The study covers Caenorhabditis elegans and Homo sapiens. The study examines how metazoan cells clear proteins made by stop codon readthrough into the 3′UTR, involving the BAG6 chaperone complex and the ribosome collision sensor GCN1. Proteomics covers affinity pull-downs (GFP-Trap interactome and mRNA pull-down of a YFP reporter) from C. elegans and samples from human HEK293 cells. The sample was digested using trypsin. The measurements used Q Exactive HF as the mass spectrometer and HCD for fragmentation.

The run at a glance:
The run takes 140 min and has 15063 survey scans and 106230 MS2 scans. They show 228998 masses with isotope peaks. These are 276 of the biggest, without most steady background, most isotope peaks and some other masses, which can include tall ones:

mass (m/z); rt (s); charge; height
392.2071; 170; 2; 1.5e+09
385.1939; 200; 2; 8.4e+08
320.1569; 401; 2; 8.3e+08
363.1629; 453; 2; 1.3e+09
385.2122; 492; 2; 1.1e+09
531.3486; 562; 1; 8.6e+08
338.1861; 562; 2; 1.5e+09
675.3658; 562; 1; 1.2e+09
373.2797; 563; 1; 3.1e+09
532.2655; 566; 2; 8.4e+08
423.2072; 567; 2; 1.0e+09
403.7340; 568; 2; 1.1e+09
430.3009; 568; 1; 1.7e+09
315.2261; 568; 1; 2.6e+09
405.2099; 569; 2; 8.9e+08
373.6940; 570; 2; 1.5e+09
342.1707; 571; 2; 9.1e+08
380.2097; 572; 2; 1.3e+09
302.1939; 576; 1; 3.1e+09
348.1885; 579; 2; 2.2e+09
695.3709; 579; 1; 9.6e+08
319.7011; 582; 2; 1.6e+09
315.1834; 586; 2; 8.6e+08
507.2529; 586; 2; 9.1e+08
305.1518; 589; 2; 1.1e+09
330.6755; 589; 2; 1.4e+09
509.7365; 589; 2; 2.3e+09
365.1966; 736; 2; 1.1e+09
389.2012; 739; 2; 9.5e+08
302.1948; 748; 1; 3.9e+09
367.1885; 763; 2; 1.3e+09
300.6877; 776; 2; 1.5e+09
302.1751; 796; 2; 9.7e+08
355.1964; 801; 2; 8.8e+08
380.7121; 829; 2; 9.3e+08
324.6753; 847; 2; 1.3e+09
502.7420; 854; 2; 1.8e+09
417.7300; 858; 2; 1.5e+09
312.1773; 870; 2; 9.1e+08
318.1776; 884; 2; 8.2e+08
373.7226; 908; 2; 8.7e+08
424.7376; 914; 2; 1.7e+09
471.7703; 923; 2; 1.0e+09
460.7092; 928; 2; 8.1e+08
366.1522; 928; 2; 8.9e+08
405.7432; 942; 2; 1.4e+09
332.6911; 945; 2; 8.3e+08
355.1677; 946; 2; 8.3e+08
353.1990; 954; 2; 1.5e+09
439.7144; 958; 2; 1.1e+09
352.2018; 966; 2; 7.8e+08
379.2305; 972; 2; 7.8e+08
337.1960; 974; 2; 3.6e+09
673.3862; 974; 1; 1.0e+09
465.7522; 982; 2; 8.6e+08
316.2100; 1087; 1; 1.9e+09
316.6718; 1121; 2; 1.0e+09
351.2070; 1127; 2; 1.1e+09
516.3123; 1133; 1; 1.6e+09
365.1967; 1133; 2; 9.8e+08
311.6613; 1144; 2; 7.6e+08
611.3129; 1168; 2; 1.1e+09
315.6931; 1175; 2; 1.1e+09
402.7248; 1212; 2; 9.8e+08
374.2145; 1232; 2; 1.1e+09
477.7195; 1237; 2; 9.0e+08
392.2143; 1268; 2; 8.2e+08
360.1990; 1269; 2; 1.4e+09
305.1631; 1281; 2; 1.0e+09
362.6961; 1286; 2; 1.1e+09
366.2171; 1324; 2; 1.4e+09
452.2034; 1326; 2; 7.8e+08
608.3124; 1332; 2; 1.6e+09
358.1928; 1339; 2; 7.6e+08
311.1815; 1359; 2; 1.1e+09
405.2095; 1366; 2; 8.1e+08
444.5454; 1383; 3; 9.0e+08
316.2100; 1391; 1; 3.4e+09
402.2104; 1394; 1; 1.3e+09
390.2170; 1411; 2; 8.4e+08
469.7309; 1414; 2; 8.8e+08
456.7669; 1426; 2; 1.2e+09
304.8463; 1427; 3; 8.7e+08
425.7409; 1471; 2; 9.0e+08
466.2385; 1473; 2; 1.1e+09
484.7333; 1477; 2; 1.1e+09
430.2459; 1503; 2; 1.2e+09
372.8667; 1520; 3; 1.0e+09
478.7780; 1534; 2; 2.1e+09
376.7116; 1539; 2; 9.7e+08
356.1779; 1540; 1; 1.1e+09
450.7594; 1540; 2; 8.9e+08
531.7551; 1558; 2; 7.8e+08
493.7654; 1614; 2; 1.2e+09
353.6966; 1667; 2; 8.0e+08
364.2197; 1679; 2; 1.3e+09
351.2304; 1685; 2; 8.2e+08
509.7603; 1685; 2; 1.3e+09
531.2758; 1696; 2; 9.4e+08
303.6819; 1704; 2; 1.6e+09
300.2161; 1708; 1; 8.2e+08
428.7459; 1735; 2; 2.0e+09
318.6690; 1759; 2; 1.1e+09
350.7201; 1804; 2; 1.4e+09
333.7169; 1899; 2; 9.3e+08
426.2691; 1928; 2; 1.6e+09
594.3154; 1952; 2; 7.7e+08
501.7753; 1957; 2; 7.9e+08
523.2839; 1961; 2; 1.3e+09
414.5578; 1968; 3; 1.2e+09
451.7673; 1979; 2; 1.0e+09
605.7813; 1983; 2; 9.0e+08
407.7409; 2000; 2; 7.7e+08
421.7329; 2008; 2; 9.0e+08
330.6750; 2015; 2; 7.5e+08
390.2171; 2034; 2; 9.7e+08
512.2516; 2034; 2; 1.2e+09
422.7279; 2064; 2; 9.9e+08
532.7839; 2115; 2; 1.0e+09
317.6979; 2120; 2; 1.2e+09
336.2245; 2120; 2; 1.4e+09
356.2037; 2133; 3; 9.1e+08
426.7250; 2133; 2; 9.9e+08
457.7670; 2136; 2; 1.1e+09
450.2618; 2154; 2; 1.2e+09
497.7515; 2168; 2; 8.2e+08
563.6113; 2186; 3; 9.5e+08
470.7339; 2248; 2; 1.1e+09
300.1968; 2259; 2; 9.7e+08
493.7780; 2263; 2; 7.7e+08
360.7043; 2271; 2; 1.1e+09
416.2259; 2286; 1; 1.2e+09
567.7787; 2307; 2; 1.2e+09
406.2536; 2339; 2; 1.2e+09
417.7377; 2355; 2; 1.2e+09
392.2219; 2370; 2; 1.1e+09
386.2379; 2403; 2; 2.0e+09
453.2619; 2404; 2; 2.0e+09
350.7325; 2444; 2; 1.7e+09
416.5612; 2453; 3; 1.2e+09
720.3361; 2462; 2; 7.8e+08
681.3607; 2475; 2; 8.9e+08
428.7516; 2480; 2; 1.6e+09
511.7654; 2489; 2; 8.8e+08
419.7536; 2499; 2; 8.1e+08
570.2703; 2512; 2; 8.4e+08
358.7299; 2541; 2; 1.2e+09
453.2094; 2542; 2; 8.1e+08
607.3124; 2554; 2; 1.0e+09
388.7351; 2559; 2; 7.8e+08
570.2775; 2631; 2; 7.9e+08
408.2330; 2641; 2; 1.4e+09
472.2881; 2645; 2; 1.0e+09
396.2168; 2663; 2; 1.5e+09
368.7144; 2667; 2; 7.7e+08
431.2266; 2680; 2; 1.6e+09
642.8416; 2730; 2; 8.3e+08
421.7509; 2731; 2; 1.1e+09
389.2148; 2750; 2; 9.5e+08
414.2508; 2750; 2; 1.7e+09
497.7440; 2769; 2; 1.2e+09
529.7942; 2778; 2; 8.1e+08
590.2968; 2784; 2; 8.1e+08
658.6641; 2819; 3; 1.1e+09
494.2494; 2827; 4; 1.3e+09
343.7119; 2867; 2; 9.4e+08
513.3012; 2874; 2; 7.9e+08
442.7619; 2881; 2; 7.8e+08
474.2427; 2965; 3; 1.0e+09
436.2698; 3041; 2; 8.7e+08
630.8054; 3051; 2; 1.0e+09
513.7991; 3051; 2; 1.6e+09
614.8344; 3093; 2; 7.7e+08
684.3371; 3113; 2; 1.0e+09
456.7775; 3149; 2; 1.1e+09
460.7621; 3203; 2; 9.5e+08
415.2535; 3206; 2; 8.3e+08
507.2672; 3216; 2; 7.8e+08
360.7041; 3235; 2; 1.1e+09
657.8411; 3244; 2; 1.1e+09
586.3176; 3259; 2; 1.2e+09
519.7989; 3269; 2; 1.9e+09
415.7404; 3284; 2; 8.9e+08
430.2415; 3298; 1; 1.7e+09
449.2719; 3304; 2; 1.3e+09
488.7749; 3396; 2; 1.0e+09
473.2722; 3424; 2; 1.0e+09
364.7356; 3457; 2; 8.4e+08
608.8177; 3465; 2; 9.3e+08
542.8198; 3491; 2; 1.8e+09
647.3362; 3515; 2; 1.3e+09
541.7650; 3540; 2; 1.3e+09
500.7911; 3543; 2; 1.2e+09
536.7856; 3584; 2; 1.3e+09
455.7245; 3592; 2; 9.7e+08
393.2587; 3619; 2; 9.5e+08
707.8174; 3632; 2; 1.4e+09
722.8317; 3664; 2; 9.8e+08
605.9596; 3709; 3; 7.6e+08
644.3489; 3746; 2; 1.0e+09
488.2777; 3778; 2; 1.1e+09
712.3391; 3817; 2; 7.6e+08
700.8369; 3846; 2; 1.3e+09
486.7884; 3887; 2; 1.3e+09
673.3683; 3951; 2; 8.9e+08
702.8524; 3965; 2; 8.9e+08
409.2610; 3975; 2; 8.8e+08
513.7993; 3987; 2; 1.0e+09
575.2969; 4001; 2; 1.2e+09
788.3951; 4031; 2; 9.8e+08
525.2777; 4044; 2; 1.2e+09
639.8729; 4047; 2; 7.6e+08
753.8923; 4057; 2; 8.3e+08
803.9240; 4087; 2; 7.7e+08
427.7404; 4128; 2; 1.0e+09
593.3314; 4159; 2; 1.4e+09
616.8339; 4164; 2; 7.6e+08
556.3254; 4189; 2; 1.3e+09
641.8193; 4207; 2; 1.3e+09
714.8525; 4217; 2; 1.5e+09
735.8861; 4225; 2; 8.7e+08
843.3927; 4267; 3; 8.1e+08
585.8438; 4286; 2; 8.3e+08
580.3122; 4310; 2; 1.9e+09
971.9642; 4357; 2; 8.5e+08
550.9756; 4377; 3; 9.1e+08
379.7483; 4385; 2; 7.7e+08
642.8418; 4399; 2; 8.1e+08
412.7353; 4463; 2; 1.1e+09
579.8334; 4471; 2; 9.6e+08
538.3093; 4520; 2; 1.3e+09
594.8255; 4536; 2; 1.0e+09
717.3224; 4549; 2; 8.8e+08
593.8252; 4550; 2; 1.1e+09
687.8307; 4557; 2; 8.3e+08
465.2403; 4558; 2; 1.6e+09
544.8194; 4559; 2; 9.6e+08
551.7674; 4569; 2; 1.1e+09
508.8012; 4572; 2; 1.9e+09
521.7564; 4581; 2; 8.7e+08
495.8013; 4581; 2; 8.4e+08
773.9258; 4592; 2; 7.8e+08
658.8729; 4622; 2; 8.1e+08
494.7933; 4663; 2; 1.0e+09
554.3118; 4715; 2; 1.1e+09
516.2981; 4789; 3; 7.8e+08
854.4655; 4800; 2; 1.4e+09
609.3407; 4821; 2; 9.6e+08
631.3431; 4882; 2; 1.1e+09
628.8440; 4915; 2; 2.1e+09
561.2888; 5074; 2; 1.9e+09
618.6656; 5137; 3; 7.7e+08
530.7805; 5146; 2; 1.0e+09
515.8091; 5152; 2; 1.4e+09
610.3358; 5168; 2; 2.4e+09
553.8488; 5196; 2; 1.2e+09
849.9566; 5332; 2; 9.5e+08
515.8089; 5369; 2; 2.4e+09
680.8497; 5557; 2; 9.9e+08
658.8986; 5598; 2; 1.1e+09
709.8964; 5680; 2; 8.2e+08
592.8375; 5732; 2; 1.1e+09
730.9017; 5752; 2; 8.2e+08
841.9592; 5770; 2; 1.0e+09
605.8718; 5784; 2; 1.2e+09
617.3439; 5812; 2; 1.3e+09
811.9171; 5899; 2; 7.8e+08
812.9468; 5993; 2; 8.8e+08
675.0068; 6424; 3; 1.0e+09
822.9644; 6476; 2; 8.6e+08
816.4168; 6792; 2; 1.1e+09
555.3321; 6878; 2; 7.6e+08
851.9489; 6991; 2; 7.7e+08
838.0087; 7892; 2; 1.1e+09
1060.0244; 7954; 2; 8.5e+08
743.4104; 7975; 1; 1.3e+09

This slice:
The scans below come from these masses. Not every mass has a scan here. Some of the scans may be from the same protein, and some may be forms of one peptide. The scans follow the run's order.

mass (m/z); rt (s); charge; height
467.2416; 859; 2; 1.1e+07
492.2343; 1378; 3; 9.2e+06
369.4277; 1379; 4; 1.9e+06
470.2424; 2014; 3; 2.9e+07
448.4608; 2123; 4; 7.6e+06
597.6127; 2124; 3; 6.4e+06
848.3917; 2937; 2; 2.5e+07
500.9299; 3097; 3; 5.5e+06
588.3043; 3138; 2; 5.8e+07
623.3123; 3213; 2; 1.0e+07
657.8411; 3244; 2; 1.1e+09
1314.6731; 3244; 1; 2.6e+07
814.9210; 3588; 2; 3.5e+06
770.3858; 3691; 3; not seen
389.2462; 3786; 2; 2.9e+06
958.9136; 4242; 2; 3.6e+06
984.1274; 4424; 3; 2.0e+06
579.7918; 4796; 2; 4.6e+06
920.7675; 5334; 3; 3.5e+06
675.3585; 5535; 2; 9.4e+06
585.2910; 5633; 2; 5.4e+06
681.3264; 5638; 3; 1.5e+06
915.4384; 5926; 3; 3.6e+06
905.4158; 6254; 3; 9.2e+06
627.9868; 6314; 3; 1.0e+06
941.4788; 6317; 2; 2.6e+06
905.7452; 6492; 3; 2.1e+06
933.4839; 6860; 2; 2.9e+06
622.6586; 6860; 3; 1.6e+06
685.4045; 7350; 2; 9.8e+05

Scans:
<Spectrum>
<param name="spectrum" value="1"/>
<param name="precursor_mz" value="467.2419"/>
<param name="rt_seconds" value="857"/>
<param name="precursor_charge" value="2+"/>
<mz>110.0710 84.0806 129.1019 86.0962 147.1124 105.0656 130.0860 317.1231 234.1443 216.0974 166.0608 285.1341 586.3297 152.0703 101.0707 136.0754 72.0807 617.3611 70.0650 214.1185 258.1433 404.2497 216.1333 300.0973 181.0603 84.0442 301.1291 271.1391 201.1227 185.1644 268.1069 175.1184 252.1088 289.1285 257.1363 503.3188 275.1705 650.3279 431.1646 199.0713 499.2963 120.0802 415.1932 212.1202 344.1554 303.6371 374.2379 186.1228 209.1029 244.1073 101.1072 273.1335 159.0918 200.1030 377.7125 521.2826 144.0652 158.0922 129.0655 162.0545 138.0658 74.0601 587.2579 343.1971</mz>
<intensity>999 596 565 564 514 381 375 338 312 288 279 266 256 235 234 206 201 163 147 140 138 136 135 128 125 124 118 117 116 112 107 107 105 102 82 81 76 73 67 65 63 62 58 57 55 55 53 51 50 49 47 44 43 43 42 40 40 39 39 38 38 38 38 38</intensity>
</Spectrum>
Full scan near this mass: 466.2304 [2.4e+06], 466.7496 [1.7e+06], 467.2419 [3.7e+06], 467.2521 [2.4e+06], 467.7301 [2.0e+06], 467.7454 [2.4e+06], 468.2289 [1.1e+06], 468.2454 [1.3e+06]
Peak labels: 147.1124 y1 +K; 234.1443 y2 +S; 404.2497 y4 +GL; 503.3188 y5 +V; 617.3611 y6 +N; 317.1231 b2 +YH(+15.99); 431.1646 b3 +N; 587.2579 b5 +VG; 129.1019 y1-H2O; 130.0860 y1-NH3; 216.1333 y2-H2O; 289.1285 a2; 186.1228 int(NV-CO); 201.1227 int(LS); 214.1185 int(NV); 258.1433 int(GLS); 271.1391 int(NVG); 72.0807 V immonium; 84.0806 K-NH3 immonium; 86.0962 L/I immonium; 101.1072 K immonium; 110.0710 H immonium; 136.0754 Y immonium
Call: YH(+15.99)NVGLSK
Assignment confidence: 0.55

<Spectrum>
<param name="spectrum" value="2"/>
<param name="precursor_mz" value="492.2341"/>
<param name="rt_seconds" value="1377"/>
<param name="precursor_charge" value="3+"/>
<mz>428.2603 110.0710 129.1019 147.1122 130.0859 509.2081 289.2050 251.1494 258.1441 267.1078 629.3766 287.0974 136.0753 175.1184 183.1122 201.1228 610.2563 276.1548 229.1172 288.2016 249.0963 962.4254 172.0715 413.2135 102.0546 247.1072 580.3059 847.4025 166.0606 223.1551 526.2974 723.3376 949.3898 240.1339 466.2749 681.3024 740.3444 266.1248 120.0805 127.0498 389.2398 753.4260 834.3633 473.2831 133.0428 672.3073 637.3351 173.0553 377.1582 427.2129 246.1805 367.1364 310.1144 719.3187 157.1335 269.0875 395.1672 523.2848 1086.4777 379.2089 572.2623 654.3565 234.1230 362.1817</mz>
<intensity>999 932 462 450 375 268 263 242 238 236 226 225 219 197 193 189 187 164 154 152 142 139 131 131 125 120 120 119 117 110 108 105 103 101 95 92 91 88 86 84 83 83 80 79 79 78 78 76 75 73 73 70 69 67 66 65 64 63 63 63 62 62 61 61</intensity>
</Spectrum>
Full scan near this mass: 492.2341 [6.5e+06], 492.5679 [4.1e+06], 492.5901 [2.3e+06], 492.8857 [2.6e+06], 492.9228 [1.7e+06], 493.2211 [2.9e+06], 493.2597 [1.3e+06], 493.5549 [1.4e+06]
Peak labels: 147.1122 y1 +K; 276.1548 y2 +E; 413.2135 y3 +H; 847.4025 y6 +YRD; 962.4254 y7 +D; 681.3024 y11^2; 229.1172 b2 +ID; 129.1019 y1-H2O; 130.0859 y1-NH3; 672.3073 y11-H2O^2; 201.1228 a2; 258.1441 a3; 287.0974 int(DGN); 102.0546 E immonium; 110.0710 H immonium; 136.0753 Y immonium
Call: IDGNLDYRDHEK
Assignment confidence: 0.99
Probably mixed in: HEQNIDC(+57.02)GGGYVK, charge 3, m/z 492.89; its peaks: 246.1805 y2; 267.1078 b2; 395.1672 b3; 509.2081 b4; 523.2848 y5; 580.3059 y6

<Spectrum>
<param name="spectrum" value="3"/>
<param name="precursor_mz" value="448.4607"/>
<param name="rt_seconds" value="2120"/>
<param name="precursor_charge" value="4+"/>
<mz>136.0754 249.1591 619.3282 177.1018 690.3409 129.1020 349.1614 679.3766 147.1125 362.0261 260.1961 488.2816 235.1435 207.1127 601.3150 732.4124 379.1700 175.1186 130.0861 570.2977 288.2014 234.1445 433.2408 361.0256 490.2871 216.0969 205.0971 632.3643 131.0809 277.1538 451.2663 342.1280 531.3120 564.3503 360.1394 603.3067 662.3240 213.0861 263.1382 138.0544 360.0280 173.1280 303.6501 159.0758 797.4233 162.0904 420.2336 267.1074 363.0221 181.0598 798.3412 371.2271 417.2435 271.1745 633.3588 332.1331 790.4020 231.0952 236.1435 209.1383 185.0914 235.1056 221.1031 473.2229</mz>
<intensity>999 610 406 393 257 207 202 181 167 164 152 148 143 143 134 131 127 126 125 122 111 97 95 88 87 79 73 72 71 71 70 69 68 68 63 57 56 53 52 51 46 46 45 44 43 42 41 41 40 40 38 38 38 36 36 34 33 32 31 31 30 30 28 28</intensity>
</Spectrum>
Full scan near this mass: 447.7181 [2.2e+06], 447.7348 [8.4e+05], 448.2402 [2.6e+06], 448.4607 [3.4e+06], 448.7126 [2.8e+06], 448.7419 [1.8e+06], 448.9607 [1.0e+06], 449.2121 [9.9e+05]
Peak labels: 147.1125 y1 +K; 234.1445 y2 +S; 433.2408 y4 +AQ; 570.2977 y5 +H; 797.4233 y7 +NL; 235.1056 b2 +FS; 360.1394 b6^2; 129.1020 y1-H2O; 130.0861 y1-NH3; 207.1127 a2
Call: FSAM(+15.99)HEFQNLHAQSK
Assignment confidence: 0.90
Probably mixed in: GFSDAEIR, charge 2, m/z 447.72; its peaks: 175.1186 y1; 205.0971 b2; 288.2014 y2; 417.2435 y3; 488.2816 y4; 603.3067 y5; 690.3409 y6

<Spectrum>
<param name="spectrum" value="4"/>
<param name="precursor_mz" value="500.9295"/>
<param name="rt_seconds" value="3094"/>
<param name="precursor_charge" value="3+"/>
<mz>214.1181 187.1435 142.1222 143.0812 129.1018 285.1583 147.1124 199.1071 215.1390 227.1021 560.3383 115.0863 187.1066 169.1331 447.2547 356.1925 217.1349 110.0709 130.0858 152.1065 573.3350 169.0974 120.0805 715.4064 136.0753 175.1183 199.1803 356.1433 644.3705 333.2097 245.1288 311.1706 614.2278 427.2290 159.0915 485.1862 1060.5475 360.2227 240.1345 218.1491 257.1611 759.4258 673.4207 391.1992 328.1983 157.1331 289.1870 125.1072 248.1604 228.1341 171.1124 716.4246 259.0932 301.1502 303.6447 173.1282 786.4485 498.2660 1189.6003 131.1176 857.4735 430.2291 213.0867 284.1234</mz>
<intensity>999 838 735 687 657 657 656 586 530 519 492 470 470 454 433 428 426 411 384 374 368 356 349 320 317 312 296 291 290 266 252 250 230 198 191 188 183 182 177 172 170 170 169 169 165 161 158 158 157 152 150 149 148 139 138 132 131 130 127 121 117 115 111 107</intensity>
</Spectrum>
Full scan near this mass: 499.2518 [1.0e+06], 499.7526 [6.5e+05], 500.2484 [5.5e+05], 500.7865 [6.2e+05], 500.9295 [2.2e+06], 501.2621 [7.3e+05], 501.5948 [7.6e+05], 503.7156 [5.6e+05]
Peak labels: 147.1124 y1 +K; 333.2097 y2 +K(+58.01); 447.2547 y3 +N; 560.3383 y4 +L; 673.4207 y5 +I; 1060.5475 y8 +EEE; 1189.6003 y9 +E; 215.1390 b2 +LT; 129.1018 y1-H2O; 130.0858 y1-NH3; 430.2291 y3-NH3; 187.1435 a2; 356.1433 int(PEE); 485.1862 int(PEEE); 614.2278 int(PEEEE)
Call: LTPEEEEILNK(+58.01)K
Assignment confidence: 0.75

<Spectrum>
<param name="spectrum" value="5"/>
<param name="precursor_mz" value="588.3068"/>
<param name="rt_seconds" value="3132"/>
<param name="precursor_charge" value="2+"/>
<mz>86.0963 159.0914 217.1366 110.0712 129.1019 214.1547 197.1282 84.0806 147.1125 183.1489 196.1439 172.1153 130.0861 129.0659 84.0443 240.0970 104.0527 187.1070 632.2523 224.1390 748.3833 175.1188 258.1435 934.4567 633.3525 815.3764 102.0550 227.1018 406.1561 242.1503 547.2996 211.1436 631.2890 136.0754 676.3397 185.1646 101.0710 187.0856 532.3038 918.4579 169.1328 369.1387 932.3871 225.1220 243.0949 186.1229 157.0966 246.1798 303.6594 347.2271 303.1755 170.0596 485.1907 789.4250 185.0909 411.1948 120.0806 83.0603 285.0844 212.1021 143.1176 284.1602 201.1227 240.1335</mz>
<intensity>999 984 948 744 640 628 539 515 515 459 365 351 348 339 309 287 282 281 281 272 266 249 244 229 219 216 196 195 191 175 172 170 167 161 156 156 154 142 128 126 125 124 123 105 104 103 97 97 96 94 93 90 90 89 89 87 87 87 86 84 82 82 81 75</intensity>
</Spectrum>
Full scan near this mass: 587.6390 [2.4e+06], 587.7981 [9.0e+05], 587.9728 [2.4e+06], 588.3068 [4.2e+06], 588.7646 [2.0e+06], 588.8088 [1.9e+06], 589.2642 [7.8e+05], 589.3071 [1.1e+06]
Peak labels: 147.1125 y1 +K; 246.1798 y2 +V; 347.2271 y3 +T; 532.3038 y5 +AN; 633.3525 y6 +T; 748.3833 y7 +D; 934.4567 y8 +W; 242.1503 b2 +QL; 129.1019 y1-H2O; 130.0861 y1-NH3; 258.1435 y5-NH3^2; 224.1390 b2-H2O; 225.1220 b2-NH3; 411.1948 b3-NH3; 101.0710 a1; 214.1547 a2; 84.0443 Q-NH3 immonium; 84.0806 K-NH3 immonium; 86.0963 L/I immonium; 159.0914 W immonium
Call: QLWDTANTVK
Assignment confidence: 0.99

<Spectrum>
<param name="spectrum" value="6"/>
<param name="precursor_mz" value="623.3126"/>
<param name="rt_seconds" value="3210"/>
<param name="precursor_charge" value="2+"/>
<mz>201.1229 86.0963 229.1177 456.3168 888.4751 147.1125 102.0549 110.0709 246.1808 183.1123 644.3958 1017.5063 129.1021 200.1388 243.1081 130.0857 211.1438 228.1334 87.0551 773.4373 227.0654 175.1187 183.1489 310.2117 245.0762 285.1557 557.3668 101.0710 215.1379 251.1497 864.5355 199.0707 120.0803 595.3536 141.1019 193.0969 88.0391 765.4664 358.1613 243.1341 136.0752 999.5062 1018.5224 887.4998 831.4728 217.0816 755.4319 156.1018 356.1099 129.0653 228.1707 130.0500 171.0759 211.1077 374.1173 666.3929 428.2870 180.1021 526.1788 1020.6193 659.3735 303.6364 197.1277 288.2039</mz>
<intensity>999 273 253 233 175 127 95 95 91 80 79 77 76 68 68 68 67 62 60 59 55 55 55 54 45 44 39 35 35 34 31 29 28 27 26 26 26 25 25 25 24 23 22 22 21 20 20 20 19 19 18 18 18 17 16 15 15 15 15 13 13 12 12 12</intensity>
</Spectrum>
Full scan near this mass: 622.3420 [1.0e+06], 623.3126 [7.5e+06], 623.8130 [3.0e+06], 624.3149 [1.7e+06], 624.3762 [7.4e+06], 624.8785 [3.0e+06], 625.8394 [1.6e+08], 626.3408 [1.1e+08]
Peak labels: 147.1125 y1 +K; 246.1808 y2 +V; 456.3168 y4 +PI; 557.3668 y5 +T; 644.3958 y6 +S; 773.4373 y7 +E; 1017.5063 y9 +ED; 229.1177 b2 +DL; 358.1613 b3 +E; 129.1021 y1-H2O; 130.0857 y1-NH3; 228.1707 y2-H2O; 755.4319 y7-H2O; 999.5062 y9-H2O; 211.1077 b2-H2O; 88.0391 a1; 201.1229 a2; 183.1489 int(PI-CO); 199.0707 int(ES-H2O); 211.1438 int(PI); 215.1379 int(LE-CO); 217.0816 int(ES); 227.0654 int(ED-H2O); 243.1341 int(LE); 245.0762 int(ED); 310.2117 int(PIV); 356.1099 int(EDE-H2O); 374.1173 int(EDE); 86.0963 L/I immonium; 102.0549 E immonium
Call: DLEDESTPIVK
Assignment confidence: 0.99

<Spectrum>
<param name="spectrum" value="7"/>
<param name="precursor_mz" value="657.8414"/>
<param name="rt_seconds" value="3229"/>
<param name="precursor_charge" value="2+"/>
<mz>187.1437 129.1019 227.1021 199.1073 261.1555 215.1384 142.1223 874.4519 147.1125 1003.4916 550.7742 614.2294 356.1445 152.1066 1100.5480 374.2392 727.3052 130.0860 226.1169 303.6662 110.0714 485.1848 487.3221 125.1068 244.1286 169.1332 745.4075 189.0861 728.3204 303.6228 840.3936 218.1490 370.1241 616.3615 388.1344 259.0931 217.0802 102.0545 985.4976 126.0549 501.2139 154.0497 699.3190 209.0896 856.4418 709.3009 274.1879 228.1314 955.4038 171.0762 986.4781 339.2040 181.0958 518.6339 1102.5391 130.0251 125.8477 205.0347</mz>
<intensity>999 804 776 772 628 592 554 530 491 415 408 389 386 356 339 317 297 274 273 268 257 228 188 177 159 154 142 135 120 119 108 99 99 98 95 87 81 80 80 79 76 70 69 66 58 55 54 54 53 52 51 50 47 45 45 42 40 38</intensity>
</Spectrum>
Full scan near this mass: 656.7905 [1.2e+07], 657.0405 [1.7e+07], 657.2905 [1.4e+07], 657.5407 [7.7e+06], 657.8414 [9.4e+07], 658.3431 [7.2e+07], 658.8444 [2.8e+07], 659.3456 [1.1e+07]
Peak labels: 147.1125 y1 +K; 261.1555 y2 +N; 374.2392 y3 +L; 487.3221 y4 +I; 616.3615 y5 +E; 745.4075 y6 +E; 874.4519 y7 +E; 1003.4916 y8 +E; 1100.5480 y9 +P; 550.7742 y9^2; 215.1384 b2 +LT; 699.3190 b6; 129.1019 y1-H2O; 130.0860 y1-NH3; 244.1286 y2-NH3; 856.4418 y7-H2O; 187.1437 a2; 181.0958 int(TP-H2O); 199.1073 int(TP); 209.0896 int(PE-H2O); 227.1021 int(PE); 259.0931 int(EE); 356.1445 int(PEE); 370.1241 int(EEE-H2O); 388.1344 int(EEE); 485.1848 int(PEEE); 614.2294 int(PEEEE); 102.0545 E immonium
Call: LTPEEEEILNK
Assignment confidence: 0.99

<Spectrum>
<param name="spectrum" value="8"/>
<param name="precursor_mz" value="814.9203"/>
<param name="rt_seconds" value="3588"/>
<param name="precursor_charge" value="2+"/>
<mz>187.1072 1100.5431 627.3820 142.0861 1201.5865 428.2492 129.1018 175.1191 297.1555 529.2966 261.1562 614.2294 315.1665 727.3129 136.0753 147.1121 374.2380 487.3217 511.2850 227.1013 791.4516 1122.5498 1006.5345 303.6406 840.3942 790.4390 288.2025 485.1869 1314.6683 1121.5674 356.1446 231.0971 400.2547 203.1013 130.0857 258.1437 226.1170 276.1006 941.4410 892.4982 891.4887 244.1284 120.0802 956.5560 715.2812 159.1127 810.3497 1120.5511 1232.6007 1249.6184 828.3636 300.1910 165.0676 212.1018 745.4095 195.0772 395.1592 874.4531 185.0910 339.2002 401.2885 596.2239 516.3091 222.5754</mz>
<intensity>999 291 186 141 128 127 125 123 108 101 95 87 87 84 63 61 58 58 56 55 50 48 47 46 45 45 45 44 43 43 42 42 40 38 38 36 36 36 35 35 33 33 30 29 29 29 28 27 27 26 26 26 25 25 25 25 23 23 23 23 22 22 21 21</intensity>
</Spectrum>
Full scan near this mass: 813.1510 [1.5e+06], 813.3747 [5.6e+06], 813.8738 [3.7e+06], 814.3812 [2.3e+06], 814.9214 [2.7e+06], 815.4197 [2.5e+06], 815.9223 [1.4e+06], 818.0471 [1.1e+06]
Against scan 7, this peptide measures about 314.16 Da heavier. Recurring here: scan 7's y1, y2, y3, y4, y6, y7 and y9. Shifted by that mass: scan 7's b2 to 529.2966 (b5 here).
Peak labels: 147.1121 y1 +K; 261.1562 y2 +N; 374.2380 y3 +L; 487.3217 y4 +I; 745.4095 y6 +EE; 874.4531 y7 +E; 1100.5431 y9 +PE; 1201.5865 y10 +T; 1314.6683 y11 +L; 315.1665 b3 +GAK(+58.01); 428.2492 b4 +L; 529.2966 b5 +T; 129.1018 y1-H2O; 130.0857 y1-NH3; 244.1284 y2-NH3; 297.1555 b3-H2O; 511.2850 b5-H2O; 400.2547 a4; 356.1446 int(PEE); 485.1869 int(PEEE); 614.2294 int(PEEEE); 727.3129 int(PEEEEI)
Call: GAK(+58.01)LTPEEEEILNK
Assignment confidence: 0.75

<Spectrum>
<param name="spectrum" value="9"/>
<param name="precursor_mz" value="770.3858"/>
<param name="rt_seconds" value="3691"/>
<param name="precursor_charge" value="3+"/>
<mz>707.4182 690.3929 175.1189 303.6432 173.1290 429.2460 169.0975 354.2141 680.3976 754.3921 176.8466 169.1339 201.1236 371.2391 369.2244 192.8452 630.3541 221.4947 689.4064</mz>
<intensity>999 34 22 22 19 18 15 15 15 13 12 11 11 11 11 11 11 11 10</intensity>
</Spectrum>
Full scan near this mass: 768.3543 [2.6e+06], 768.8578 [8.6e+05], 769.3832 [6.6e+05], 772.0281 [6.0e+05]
Peak labels: none
Call: no peptide assigned

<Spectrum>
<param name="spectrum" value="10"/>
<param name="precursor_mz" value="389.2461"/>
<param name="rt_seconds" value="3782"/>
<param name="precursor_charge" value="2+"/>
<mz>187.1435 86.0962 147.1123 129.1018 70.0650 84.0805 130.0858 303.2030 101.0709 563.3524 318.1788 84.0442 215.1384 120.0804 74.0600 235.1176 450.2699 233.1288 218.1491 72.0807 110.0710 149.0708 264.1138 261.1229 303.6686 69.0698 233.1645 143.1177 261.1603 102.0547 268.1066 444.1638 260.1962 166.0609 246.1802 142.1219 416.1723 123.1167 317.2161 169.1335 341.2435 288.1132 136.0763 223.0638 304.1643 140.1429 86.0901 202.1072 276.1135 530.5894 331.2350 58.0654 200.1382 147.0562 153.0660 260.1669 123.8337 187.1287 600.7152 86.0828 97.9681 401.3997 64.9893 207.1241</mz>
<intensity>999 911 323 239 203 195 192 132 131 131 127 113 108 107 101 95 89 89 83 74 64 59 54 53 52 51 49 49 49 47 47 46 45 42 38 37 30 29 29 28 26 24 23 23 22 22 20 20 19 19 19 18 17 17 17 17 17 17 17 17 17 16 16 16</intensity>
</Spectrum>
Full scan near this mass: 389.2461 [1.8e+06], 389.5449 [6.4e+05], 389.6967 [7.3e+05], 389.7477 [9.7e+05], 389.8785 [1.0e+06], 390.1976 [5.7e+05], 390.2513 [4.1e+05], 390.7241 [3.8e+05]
Peak labels: 147.1123 y1 +K; 246.1802 y2 +V; 303.2030 y3 +G; 450.2699 y4 +F; 563.3524 y5 +L; 215.1384 b2 +TI; 129.1018 y1-H2O; 130.0858 y1-NH3; 74.0600 a1; 187.1435 a2; 233.1645 int(LF-CO); 261.1603 int(LF); 304.1643 int(FGV); 318.1788 int(LFG); 72.0807 V immonium; 84.0805 K-NH3 immonium; 86.0962 L/I immonium; 120.0804 F immonium
Call: TILFGVK
Assignment confidence: 0.98

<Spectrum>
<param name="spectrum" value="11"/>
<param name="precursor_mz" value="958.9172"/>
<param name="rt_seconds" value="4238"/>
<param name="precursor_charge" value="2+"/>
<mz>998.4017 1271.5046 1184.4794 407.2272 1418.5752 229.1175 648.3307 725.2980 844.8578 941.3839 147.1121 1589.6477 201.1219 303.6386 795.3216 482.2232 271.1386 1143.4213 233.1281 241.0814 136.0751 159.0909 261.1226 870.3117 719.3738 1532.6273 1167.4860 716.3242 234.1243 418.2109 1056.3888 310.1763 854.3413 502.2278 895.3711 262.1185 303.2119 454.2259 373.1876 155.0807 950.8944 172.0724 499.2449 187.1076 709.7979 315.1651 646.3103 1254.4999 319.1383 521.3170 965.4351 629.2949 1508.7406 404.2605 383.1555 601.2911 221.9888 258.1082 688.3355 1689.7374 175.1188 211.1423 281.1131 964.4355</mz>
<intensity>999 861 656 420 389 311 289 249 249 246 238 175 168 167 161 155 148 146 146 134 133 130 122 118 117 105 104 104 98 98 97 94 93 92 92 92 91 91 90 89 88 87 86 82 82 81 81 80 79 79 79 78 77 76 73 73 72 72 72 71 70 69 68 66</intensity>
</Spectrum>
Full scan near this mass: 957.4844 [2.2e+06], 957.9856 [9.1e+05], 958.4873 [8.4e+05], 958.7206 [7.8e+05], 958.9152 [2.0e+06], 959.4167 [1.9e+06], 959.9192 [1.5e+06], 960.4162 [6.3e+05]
Peak labels: none
Call: no reliable match

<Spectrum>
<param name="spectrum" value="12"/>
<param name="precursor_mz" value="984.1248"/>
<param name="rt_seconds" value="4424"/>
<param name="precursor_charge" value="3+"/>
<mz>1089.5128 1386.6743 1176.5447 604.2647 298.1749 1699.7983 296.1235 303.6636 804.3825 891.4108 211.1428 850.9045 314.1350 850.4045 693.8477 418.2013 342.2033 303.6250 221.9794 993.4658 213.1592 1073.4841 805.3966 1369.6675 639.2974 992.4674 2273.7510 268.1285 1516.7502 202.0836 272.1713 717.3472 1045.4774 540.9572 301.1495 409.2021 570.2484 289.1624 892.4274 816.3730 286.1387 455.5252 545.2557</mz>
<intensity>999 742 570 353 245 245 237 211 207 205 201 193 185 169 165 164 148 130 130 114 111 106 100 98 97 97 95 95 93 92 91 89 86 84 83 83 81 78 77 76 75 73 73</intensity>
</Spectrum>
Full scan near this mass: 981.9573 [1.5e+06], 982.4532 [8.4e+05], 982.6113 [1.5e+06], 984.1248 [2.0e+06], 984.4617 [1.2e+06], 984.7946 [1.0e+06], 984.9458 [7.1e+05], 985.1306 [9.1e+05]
Peak labels: 289.1624 y2 +RN; 418.2013 y3 +E; 604.2647 y5 +GE; 717.3472 y6 +L; 804.3825 y7 +S; 891.4108 y8 +S; 992.4674 y9 +T; 1089.5128 y10 +P; 545.2557 y10^2; 1176.5447 y11 +S; 1386.6743 y13 +PL; 693.8477 y13^2; 1699.7983 y16 +PSE; 850.4045 y16^2; 202.0836 b2 +NS; 301.1495 b3 +V; 1369.6675 y13-NH3; 892.4274 y17-NH3^2; 570.2484 b6-H2O; 1045.4774 b11-H2O; 211.1428 int(PL); 268.1285 int(STP-H2O); 286.1387 int(STP); 296.1235 int(PSE-H2O); 298.1749 int(PLS); 314.1350 int(PSE); 850.9045 y16^2 isotope; 993.4658 y9 isotope
Call: NSVDTATSSSLSTPSEPLSPTSSLGEERN
Assignment confidence: 0.90

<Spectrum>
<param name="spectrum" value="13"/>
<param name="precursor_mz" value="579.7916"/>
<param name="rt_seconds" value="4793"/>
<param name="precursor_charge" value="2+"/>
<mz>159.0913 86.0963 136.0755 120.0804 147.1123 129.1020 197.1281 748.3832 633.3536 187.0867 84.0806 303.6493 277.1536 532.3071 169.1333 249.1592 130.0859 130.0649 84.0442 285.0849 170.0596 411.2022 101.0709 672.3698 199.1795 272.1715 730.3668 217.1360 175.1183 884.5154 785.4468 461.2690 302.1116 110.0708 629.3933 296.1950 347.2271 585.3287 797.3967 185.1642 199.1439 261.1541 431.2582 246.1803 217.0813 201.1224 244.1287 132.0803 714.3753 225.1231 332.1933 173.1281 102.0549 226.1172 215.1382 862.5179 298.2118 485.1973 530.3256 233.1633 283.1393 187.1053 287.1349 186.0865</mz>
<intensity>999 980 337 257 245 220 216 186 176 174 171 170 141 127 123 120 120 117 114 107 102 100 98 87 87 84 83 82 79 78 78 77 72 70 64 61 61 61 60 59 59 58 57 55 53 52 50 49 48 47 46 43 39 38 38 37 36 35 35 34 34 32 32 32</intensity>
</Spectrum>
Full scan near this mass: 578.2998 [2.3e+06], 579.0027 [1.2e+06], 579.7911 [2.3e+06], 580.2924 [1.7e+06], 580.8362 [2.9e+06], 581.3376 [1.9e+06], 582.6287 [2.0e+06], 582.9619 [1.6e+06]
Relative to scan 5, the neutral mass is about 17.03 Da lighter. Recurring here: that scan's y1, y2, y3, y5, y6 and y7. Shifted by that mass: scan 5's b2 to 225.1231.
Peak labels: 147.1123 y1 +K; 246.1803 y2 +V; 347.2271 y3 +T; 461.2690 y4 +N; 532.3071 y5 +A; 633.3536 y6 +T; 748.3832 y7 +D; 225.1231 b2 +(-17.03)-QL; 411.2022 b3 +W; 129.1020 y1-H2O; 130.0859 y1-NH3; 730.3668 y7-H2O; 84.0442 a1; 197.1281 a2; 173.1281 int(TV-CO); 186.0865 int(AN); 201.1224 int(TV); 217.0813 int(DT); 287.1349 int(TAN); 302.1116 int(WD); 84.0806 K-NH3 immonium; 86.0963 L/I immonium; 101.0709 Q immonium; 159.0913 W immonium
Call: (-17.03)-QLWDTANTVK
Assignment confidence: 0.99

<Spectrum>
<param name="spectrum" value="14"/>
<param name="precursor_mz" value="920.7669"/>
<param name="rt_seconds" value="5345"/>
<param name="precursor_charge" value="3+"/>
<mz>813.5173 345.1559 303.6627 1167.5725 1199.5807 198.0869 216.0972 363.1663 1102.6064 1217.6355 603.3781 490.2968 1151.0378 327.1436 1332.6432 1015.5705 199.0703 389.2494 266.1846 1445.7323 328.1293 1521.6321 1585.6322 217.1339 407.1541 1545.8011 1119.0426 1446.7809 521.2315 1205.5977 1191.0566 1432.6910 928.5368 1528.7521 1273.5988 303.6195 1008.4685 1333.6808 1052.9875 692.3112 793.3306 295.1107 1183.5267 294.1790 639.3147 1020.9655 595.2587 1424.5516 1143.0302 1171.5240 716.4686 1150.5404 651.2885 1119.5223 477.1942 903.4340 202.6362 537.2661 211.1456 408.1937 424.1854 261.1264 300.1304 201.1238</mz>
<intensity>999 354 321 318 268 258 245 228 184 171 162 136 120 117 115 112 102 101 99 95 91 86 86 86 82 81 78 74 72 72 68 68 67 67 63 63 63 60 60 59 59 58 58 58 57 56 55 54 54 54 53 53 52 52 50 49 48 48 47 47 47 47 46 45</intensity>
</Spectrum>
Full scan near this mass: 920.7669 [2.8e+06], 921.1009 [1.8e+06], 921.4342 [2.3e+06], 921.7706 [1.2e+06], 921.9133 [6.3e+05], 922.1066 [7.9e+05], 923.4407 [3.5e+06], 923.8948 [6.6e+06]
Peak labels: 389.2494 y3 +TIR; 490.2968 y4 +T; 603.3781 y5 +L; 716.4686 y6 +I; 813.5173 y7 +P; 928.5368 y8 +D; 1015.5705 y9 +S; 1102.6064 y10 +S; 1217.6355 y11 +D; 1332.6432 y12 +D; 1445.7323 y13 +L; 1052.9875 y18^2; 1151.0378 y20^2 +PV; 1199.5807 y21^2 +P; 216.0972 b2 +QS; 363.1663 b3 +F; 1119.0426 y20-CH4SO^2; 1167.5725 y21-CH4SO^2; 1191.0566 y21-NH3^2; 198.0869 b2-H2O; 199.0703 b2-NH3; 345.1559 b3-H2O; 639.3147 b6-NH3; 211.1456 int(PI); 261.1264 int(M(+15.99)L); 294.1790 int(PPV); 692.3112 int(PPVC(+57.02)TH)
Call: QSFPPVC(+57.02)THNM(+15.99)LDDSSDPILTTIR
Assignment confidence: 0.99

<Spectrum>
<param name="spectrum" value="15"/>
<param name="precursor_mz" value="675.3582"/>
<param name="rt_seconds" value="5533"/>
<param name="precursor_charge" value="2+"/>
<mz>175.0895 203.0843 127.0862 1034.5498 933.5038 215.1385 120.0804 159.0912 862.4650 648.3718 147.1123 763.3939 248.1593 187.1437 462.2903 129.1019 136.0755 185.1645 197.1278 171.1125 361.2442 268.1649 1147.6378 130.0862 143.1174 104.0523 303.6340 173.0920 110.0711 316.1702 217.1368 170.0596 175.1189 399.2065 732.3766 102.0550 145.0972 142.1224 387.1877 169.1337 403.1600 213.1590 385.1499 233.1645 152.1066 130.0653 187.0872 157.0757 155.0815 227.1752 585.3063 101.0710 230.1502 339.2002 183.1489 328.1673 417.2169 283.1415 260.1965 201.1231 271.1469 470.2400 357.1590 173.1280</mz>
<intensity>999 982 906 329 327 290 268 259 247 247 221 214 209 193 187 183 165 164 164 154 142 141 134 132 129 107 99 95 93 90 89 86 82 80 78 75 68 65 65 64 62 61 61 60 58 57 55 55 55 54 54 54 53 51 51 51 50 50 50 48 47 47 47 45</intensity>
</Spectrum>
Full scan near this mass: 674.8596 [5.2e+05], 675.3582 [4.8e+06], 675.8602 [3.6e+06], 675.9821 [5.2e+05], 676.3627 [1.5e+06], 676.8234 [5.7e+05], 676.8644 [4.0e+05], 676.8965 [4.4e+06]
Peak labels: 147.1123 y1 +K; 248.1593 y2 +T; 361.2442 y3 +L; 462.2903 y4 +T; 648.3718 y5 +W; 763.3939 y6 +D; 862.4650 y7 +V; 933.5038 y8 +A; 1034.5498 y9 +T; 1147.6378 y10 +L; 203.0843 b2 +AM; 316.1702 b3 +L; 417.2169 b4 +T; 129.1019 y1-H2O; 130.0862 y1-NH3; 230.1502 y2-H2O; 399.2065 b4-H2O; 470.2400 b5-H2O; 175.0895 a2; 143.1174 int(AV-CO); 145.0972 int(TA-CO); 155.0815 int(TA-H2O); 171.1125 int(AV); 173.0920 int(TA); 187.1437 int(LT-CO); 197.1278 int(LT-H2O); 215.1385 int(LT); 385.1499 int(DWT-H2O); 387.1877 int(TAVD); 403.1600 int(DWT); 104.0523 M immonium; 159.0912 W immonium
Call: AMLTAVDWTLTK
Assignment confidence: 0.99

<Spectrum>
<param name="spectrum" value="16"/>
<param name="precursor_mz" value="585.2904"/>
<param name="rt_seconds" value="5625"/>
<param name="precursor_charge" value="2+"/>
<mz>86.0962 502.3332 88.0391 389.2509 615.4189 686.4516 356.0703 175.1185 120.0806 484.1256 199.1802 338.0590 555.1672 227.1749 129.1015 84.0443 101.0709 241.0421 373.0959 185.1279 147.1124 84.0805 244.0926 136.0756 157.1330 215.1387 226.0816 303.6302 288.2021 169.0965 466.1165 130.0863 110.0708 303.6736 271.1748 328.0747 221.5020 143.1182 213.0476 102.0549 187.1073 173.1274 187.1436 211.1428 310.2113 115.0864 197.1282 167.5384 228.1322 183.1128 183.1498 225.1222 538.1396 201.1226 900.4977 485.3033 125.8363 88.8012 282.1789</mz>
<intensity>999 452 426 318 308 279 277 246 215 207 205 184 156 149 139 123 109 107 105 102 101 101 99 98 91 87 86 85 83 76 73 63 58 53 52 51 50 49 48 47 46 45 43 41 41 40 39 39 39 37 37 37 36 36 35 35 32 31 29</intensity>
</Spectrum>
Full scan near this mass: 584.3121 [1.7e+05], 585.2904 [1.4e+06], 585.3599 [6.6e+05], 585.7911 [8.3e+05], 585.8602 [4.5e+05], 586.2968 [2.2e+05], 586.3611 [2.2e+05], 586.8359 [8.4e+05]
Peak labels: 175.1185 y1 +R; 288.2021 y2 +L; 389.2509 y3 +T; 502.3332 y4 +I; 615.4189 y5 +L; 686.4516 y6 +A; 484.1256 b3 +C(+57.02)C(+57.02)Y; 555.1672 b4 +A; 271.1748 y2-NH3; 485.3033 y4-NH3; 466.1165 b3-H2O; 157.1330 int(AL-CO); 185.1279 int(AL); 187.1436 int(IT-CO); 197.1282 int(IT-H2O); 199.1802 int(LI-CO); 215.1387 int(IT); 227.1749 int(LI); 86.0962 L/I immonium; 136.0756 Y immonium
Call: C(+57.02)C(+57.02)YALITLR
Assignment confidence: 0.45
Alternatives: C(+57.02)C(+57.02)YLAITLR, probability 0.30

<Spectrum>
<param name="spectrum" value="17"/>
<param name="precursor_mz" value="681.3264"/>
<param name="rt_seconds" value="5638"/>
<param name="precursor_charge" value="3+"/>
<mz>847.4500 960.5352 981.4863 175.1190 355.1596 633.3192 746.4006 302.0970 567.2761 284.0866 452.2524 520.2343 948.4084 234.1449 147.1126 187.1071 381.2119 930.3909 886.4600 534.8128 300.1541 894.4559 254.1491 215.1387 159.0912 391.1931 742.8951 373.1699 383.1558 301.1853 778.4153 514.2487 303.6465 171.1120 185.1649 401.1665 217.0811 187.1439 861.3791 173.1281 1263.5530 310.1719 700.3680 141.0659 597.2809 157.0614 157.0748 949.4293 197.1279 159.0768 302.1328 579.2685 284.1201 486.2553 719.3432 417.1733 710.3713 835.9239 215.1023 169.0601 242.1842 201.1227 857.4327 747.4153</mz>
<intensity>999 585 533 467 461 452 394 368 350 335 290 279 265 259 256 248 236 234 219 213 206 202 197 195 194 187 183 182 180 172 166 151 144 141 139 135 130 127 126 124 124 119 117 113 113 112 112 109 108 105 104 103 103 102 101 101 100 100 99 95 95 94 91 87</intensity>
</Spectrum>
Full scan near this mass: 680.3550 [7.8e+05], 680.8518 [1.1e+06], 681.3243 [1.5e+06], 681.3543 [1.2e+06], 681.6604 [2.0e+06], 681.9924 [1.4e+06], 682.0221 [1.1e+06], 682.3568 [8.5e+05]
Peak labels: 147.1126 y1 +K; 234.1449 y2 +S; 381.2119 y3 +F; 452.2524 y4 +A; 567.2761 y5 +D; 894.4559 y8 +DVL; 981.4863 y9 +S; 242.1842 b2 +KL; 861.3791 b7; 948.4084 b8 +S; 1263.5530 b11 +LSD; 719.3432 y13-H2O^2; 930.3909 b8-H2O; 300.1541 int(LDA); 302.1328 int(SDV)
Call: KLSEEC(+57.02)NSLSDVLDAFSK
Assignment confidence: 0.99

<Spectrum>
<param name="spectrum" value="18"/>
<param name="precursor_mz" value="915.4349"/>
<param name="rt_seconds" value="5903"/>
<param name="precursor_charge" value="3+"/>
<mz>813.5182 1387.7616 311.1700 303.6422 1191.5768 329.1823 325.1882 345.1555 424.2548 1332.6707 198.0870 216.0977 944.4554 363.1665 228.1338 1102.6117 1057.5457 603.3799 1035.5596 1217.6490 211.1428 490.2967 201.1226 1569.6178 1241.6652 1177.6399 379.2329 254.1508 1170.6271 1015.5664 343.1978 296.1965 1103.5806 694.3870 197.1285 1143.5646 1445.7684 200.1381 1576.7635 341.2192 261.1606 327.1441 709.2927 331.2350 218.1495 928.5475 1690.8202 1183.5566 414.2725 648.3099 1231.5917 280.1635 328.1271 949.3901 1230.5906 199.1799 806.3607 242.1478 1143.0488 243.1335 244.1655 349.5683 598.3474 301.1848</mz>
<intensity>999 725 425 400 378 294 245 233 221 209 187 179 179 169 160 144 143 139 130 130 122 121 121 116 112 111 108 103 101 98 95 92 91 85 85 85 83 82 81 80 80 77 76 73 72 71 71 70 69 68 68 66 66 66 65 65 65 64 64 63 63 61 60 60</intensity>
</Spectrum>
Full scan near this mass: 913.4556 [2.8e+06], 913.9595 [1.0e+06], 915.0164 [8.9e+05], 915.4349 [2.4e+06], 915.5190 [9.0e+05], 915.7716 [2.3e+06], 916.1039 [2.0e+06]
Against scan 14, the neutral mass is about 16.00 Da lighter. Recurring here: that scan's y4, y5, y7, y8, y9, y10, y11 and y12. Shifted by that mass, divided by the ion's charge: scan 14's y20^2 to 1143.0488, y21^2 to 1191.5768.
Peak labels: 490.2967 y4; 603.3799 y5 +L; 813.5182 y7 +PI; 928.5475 y8 +D; 1015.5664 y9 +S; 1102.6117 y10 +S; 1217.6490 y11 +D; 1332.6707 y12 +D; 1445.7684 y13 +L; 1576.7635 y14 +M; 1690.8202 y15 +N; 1143.0488 y20^2; 1191.5768 y21^2 +P; 216.0977 b2 +QS; 363.1665 b3 +F; 198.0870 b2-H2O; 345.1555 b3-H2O
Call: QSFPPVC(+57.02)THNMLDDSSDPILTTIR
Assignment confidence: 0.99

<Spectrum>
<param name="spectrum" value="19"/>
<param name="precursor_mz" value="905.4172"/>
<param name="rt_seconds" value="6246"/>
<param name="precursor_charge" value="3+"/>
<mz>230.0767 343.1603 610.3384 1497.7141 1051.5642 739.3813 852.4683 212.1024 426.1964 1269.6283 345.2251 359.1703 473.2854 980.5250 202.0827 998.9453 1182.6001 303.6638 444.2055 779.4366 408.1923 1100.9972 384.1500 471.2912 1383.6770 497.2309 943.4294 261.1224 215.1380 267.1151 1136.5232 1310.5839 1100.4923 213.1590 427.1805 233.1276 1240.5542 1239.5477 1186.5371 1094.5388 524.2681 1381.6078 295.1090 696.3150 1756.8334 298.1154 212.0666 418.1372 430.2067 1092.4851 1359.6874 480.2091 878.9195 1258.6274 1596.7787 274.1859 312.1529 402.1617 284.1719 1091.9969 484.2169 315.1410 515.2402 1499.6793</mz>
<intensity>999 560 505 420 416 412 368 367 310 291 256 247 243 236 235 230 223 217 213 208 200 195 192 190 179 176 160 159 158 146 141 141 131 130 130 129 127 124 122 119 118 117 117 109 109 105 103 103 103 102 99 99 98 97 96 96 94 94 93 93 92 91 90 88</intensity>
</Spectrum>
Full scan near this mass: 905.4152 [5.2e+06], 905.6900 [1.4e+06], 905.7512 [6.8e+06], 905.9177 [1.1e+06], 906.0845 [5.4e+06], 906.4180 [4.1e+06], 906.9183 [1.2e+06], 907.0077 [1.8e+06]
Peak labels: 274.1859 y2 +VR; 345.2251 y3 +A; 473.2854 y4 +Q; 610.3384 y5 +H; 739.3813 y6 +E; 852.4683 y7 +L; 980.5250 y8 +Q; 1051.5642 y9 +A; 1182.6001 y10 +M; 1269.6283 y11 +S; 1383.6770 y12 +N; 1497.7141 y13 +N; 1596.7787 y14 +V; 1756.8334 y15 +C(+57.02); 878.9195 y15^2; 943.4294 y16^2 +E; 1100.4923 y18^2 +WQ; 1186.5371 y20^2 +TA; 230.0767 b2 +ND; 343.1603 b3 +I; 444.2055 b4 +T; 515.2402 b5 +A; 998.9453 y17-NH3^2; 1091.9969 y18-NH3^2; 212.0666 b2-H2O; 426.1964 b4-H2O; 427.1805 b4-NH3; 497.2309 b5-H2O; 202.0827 a2; 215.1380 int(IT); 315.1410 int(WQ); 359.1703 int(TAW); 418.1372 int(QEC(+57.02)); 1100.9972 y18^2 isotope
Call: NDITAWQEC(+57.02)VNNSMAQLEHQAVR
Assignment confidence: 0.99

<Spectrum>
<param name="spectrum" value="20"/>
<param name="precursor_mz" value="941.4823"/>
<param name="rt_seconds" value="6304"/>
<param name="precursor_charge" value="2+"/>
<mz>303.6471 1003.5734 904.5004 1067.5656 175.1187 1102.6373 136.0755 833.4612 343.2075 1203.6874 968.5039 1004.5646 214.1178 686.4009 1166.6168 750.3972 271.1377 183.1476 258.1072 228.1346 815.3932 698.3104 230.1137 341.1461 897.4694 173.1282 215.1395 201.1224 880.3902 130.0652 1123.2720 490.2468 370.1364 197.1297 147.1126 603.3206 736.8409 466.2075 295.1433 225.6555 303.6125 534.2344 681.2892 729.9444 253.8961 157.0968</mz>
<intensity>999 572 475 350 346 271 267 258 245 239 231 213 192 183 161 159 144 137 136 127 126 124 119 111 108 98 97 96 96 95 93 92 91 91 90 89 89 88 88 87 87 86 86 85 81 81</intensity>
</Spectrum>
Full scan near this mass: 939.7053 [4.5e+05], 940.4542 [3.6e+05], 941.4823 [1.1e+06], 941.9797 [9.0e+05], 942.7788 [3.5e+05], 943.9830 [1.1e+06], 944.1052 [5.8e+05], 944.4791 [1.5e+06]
Peak labels: 175.1187 y1 +R; 343.2075 y3 +PA; 490.2468 y4 +M(+15.99); 603.3206 y5 +I; 750.3972 y6 +F; 897.4694 y7 +F; 968.5039 y8 +A; 1067.5656 y9 +V; 1166.6168 y10 +V; 214.1178 b2 +VN; 271.1377 b3 +G; 815.3932 b8; 686.4009 y6-CH4SO; 833.4612 y7-CH4SO; 904.5004 y8-CH4SO; 1003.5734 y9-CH4SO; 1102.6373 y10-CH4SO; 1203.6874 y11-CH4SO; 341.1461 b4-NH3; 698.3104 b7-H2O
Call: VNGSEQTVVAFFIM(+15.99)PAR
Assignment confidence: 0.99

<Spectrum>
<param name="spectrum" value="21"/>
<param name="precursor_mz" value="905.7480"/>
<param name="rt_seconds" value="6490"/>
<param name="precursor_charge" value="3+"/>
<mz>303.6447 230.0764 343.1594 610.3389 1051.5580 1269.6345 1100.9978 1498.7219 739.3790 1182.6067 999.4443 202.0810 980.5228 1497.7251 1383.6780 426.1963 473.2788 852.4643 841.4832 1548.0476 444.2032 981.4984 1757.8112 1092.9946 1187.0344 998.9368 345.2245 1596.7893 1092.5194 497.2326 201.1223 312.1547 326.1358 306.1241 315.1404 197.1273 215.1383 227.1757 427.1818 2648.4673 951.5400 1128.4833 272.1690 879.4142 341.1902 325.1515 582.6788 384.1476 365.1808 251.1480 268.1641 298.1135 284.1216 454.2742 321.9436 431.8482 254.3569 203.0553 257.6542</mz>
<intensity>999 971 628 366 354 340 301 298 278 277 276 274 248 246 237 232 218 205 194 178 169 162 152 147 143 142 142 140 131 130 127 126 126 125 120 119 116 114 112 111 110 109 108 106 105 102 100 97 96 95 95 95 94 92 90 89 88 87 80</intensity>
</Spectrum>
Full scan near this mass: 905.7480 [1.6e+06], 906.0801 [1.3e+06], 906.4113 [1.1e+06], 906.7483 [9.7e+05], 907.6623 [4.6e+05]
Against scan 19, the neutral mass is about 0.99 Da heavier. Shared peaks include that scan's y5, y6, y7, y8, y9, y10, y11 and y12. Moved by the same mass, divided by the ion's charge: scan 19's y13 to 1498.7219, y15 to 1757.8112, y15^2 to 879.4142, y18^2 to 1100.9978, y20^2 to 1187.0344.
Peak labels: 345.2245 y3 +AVR; 473.2788 y4 +Q; 610.3389 y5 +H; 739.3790 y6 +E; 852.4643 y7 +L; 980.5228 y8 +Q; 1051.5580 y9 +A; 1182.6067 y10 +M; 1269.6345 y11 +S; 1383.6780 y12 +N; 1498.7219 y13 +N(+0.98); 1757.8112 y15 +C(+57.02)V; 879.4142 y15^2; 1100.9978 y18^2 +WQE; 1187.0344 y20^2 +TA; 230.0764 b2 +ND; 343.1594 b3 +I; 444.2032 b4 +T; 998.9368 y17-H2O^2; 999.4443 y17-NH3^2; 325.1515 b3-H2O; 326.1358 b3-NH3; 426.1963 b4-H2O; 427.1818 b4-NH3; 497.2326 b5-H2O; 202.0810 a2; 197.1273 int(IT-H2O); 215.1383 int(IT)
Call: NDITAWQEC(+57.02)VN(+0.98)NSMAQLEHQAVR
Assignment confidence: 0.70
Alternatives: NDITAWQ(+0.98)EC(+57.02)VNNSMAQLEHQAVR, probability 0.15; NDITAWQEC(+57.02)VNN(+0.98)SMAQLEHQAVR, probability 0.05

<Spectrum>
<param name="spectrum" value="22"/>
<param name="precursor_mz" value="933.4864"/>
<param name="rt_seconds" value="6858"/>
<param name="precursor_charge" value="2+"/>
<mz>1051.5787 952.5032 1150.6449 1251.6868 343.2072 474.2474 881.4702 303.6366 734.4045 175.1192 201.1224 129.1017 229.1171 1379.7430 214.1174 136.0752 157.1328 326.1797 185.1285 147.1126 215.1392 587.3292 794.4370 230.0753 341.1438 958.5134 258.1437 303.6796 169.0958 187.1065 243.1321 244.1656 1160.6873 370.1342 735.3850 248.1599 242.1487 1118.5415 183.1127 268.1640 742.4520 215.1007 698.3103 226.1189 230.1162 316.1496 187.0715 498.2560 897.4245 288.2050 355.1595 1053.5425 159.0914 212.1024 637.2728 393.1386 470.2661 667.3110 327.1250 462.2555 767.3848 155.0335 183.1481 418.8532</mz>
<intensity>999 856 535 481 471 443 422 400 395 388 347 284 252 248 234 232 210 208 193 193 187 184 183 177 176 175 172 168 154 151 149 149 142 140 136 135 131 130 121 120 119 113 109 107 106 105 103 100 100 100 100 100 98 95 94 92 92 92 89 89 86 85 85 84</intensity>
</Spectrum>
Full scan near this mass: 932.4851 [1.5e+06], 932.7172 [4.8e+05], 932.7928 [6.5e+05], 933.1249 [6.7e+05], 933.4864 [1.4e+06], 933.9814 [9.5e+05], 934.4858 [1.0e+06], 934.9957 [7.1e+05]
Compared with scan 20, the neutral mass is about 15.99 Da lighter. Recurring here: that scan's b2, y1 and y3. Moved by the same mass: that scan's y4 to 474.2474, y5 to 587.3292, y6 to 734.4045, y7 to 881.4702, y8 to 952.5032.
Peak labels: 175.1192 y1 +R; 343.2072 y3 +PA; 474.2474 y4 +M; 587.3292 y5 +I; 734.4045 y6 +F; 881.4702 y7 +F; 952.5032 y8 +A; 1051.5787 y9 +V; 1150.6449 y10 +V; 1251.6868 y11 +T; 1379.7430 y12 +Q; 214.1174 b2 +VN; 326.1797 y3-NH3; 341.1438 b4-NH3; 698.3103 b7-H2O; 897.4245 b9-NH3; 169.0958 int(PA); 183.1127 int(TV-H2O); 201.1224 int(TV)
Call: VNGSEQTVVAFFIMPAR
Assignment confidence: 0.90

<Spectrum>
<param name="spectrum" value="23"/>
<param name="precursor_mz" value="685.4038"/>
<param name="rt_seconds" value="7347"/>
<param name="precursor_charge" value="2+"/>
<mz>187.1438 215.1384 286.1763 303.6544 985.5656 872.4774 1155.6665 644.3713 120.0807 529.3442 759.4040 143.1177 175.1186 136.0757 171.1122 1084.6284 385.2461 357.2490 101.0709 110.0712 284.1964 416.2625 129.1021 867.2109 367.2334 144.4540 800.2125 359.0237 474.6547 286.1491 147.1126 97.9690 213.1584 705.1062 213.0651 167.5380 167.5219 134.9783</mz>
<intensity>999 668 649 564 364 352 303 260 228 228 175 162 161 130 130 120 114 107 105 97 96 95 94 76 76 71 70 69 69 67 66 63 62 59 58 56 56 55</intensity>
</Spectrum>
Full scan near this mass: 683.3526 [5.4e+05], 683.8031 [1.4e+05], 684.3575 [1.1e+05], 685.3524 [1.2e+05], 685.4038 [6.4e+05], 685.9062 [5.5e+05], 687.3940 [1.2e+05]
Peak labels: 175.1186 y1 +R; 416.2625 y3 +LQ; 529.3442 y4 +I; 644.3713 y5 +D; 759.4040 y6 +D; 872.4774 y7 +L; 985.5656 y8 +L; 1084.6284 y9 +V; 1155.6665 y10 +A; 215.1384 b2 +TI; 286.1763 b3 +A; 385.2461 b4 +V; 286.1491 y2-NH3; 367.2334 b4-H2O; 187.1438 a2; 357.2490 a4; 143.1177 int(AV-CO); 171.1122 int(AV); 213.1584 int(VL); 284.1964 int(IAV); 101.0709 Q immonium
Call: TIAVLLDDILQR
Assignment confidence: 0.99

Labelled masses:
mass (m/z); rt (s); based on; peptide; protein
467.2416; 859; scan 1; YH(+15.99)NVGLSK (uncertain); HNRNPD, if the peptide is right
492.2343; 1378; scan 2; IDGNLDYRDHEK; CTR9
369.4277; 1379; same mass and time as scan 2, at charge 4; IDGNLDYRDHEK; CTR9
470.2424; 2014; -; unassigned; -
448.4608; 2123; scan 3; FSAM(+15.99)HEFQNLHAQSK; GYS1
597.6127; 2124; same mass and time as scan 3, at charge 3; FSAM(+15.99)HEFQNLHAQSK; GYS1
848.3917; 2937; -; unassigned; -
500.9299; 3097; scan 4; LTPEEEEILNK(+58.01)K (uncertain); RPS8, if the peptide is right
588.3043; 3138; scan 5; QLWDTANTVK; GYS1
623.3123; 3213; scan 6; DLEDESTPIVK; ATP13A1
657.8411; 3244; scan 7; LTPEEEEILNK; RPS8
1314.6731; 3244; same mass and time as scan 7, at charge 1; LTPEEEEILNK; RPS8
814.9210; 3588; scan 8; GAK(+58.01)LTPEEEEILNK (uncertain); RPS8, if the peptide is right
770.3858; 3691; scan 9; unassigned; -
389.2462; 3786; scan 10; TILFGVK; ATP13A1
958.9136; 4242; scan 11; unassigned; -
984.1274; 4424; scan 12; NSVDTATSSSLSTPSEPLSPTSSLGEERN; GYS1
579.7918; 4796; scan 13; (-17.03)-QLWDTANTVK; GYS1
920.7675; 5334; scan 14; QSFPPVC(+57.02)THNM(+15.99)LDDSSDPILTTIR; GYS1
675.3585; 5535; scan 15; AMLTAVDWTLTK; ATP13A1
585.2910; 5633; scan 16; C(+57.02)C(+57.02)YALITLR (only a guess); -
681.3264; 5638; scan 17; KLSEEC(+57.02)NSLSDVLDAFSK; FASTKD2
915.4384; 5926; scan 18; QSFPPVC(+57.02)THNMLDDSSDPILTTIR; GYS1
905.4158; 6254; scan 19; NDITAWQEC(+57.02)VNNSMAQLEHQAVR; BCAS2
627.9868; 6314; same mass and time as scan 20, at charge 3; VNGSEQTVVAFFIM(+15.99)PAR; GYS1
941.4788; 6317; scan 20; VNGSEQTVVAFFIM(+15.99)PAR; GYS1
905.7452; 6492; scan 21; NDITAWQEC(+57.02)VN(+0.98)NSMAQLEHQAVR (site uncertain); BCAS2
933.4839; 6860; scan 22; VNGSEQTVVAFFIMPAR; GYS1
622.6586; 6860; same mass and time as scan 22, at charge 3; VNGSEQTVVAFFIMPAR; GYS1
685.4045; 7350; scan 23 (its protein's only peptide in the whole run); TIAVLLDDILQR; CCDC126 (rests on one peptide)

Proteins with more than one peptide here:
- Scans 3, 5, 12, 13, 14, 18, 20 and 22: 5 peptides of Glycogen [starch] synthase, muscle (GYS1, P13807, Homo sapiens). These scans cover residues 287-301, 355-371, 388-397, 438-461 and 709-737 of its 737 residues.
- Scans 6, 10 and 15: 3 peptides of Endoplasmic reticulum transmembrane helix translocase (ATP13A1, Q9HD20, Homo sapiens). These scans cover residues 429-435, 593-604 and 940-950 of its 1204 residues.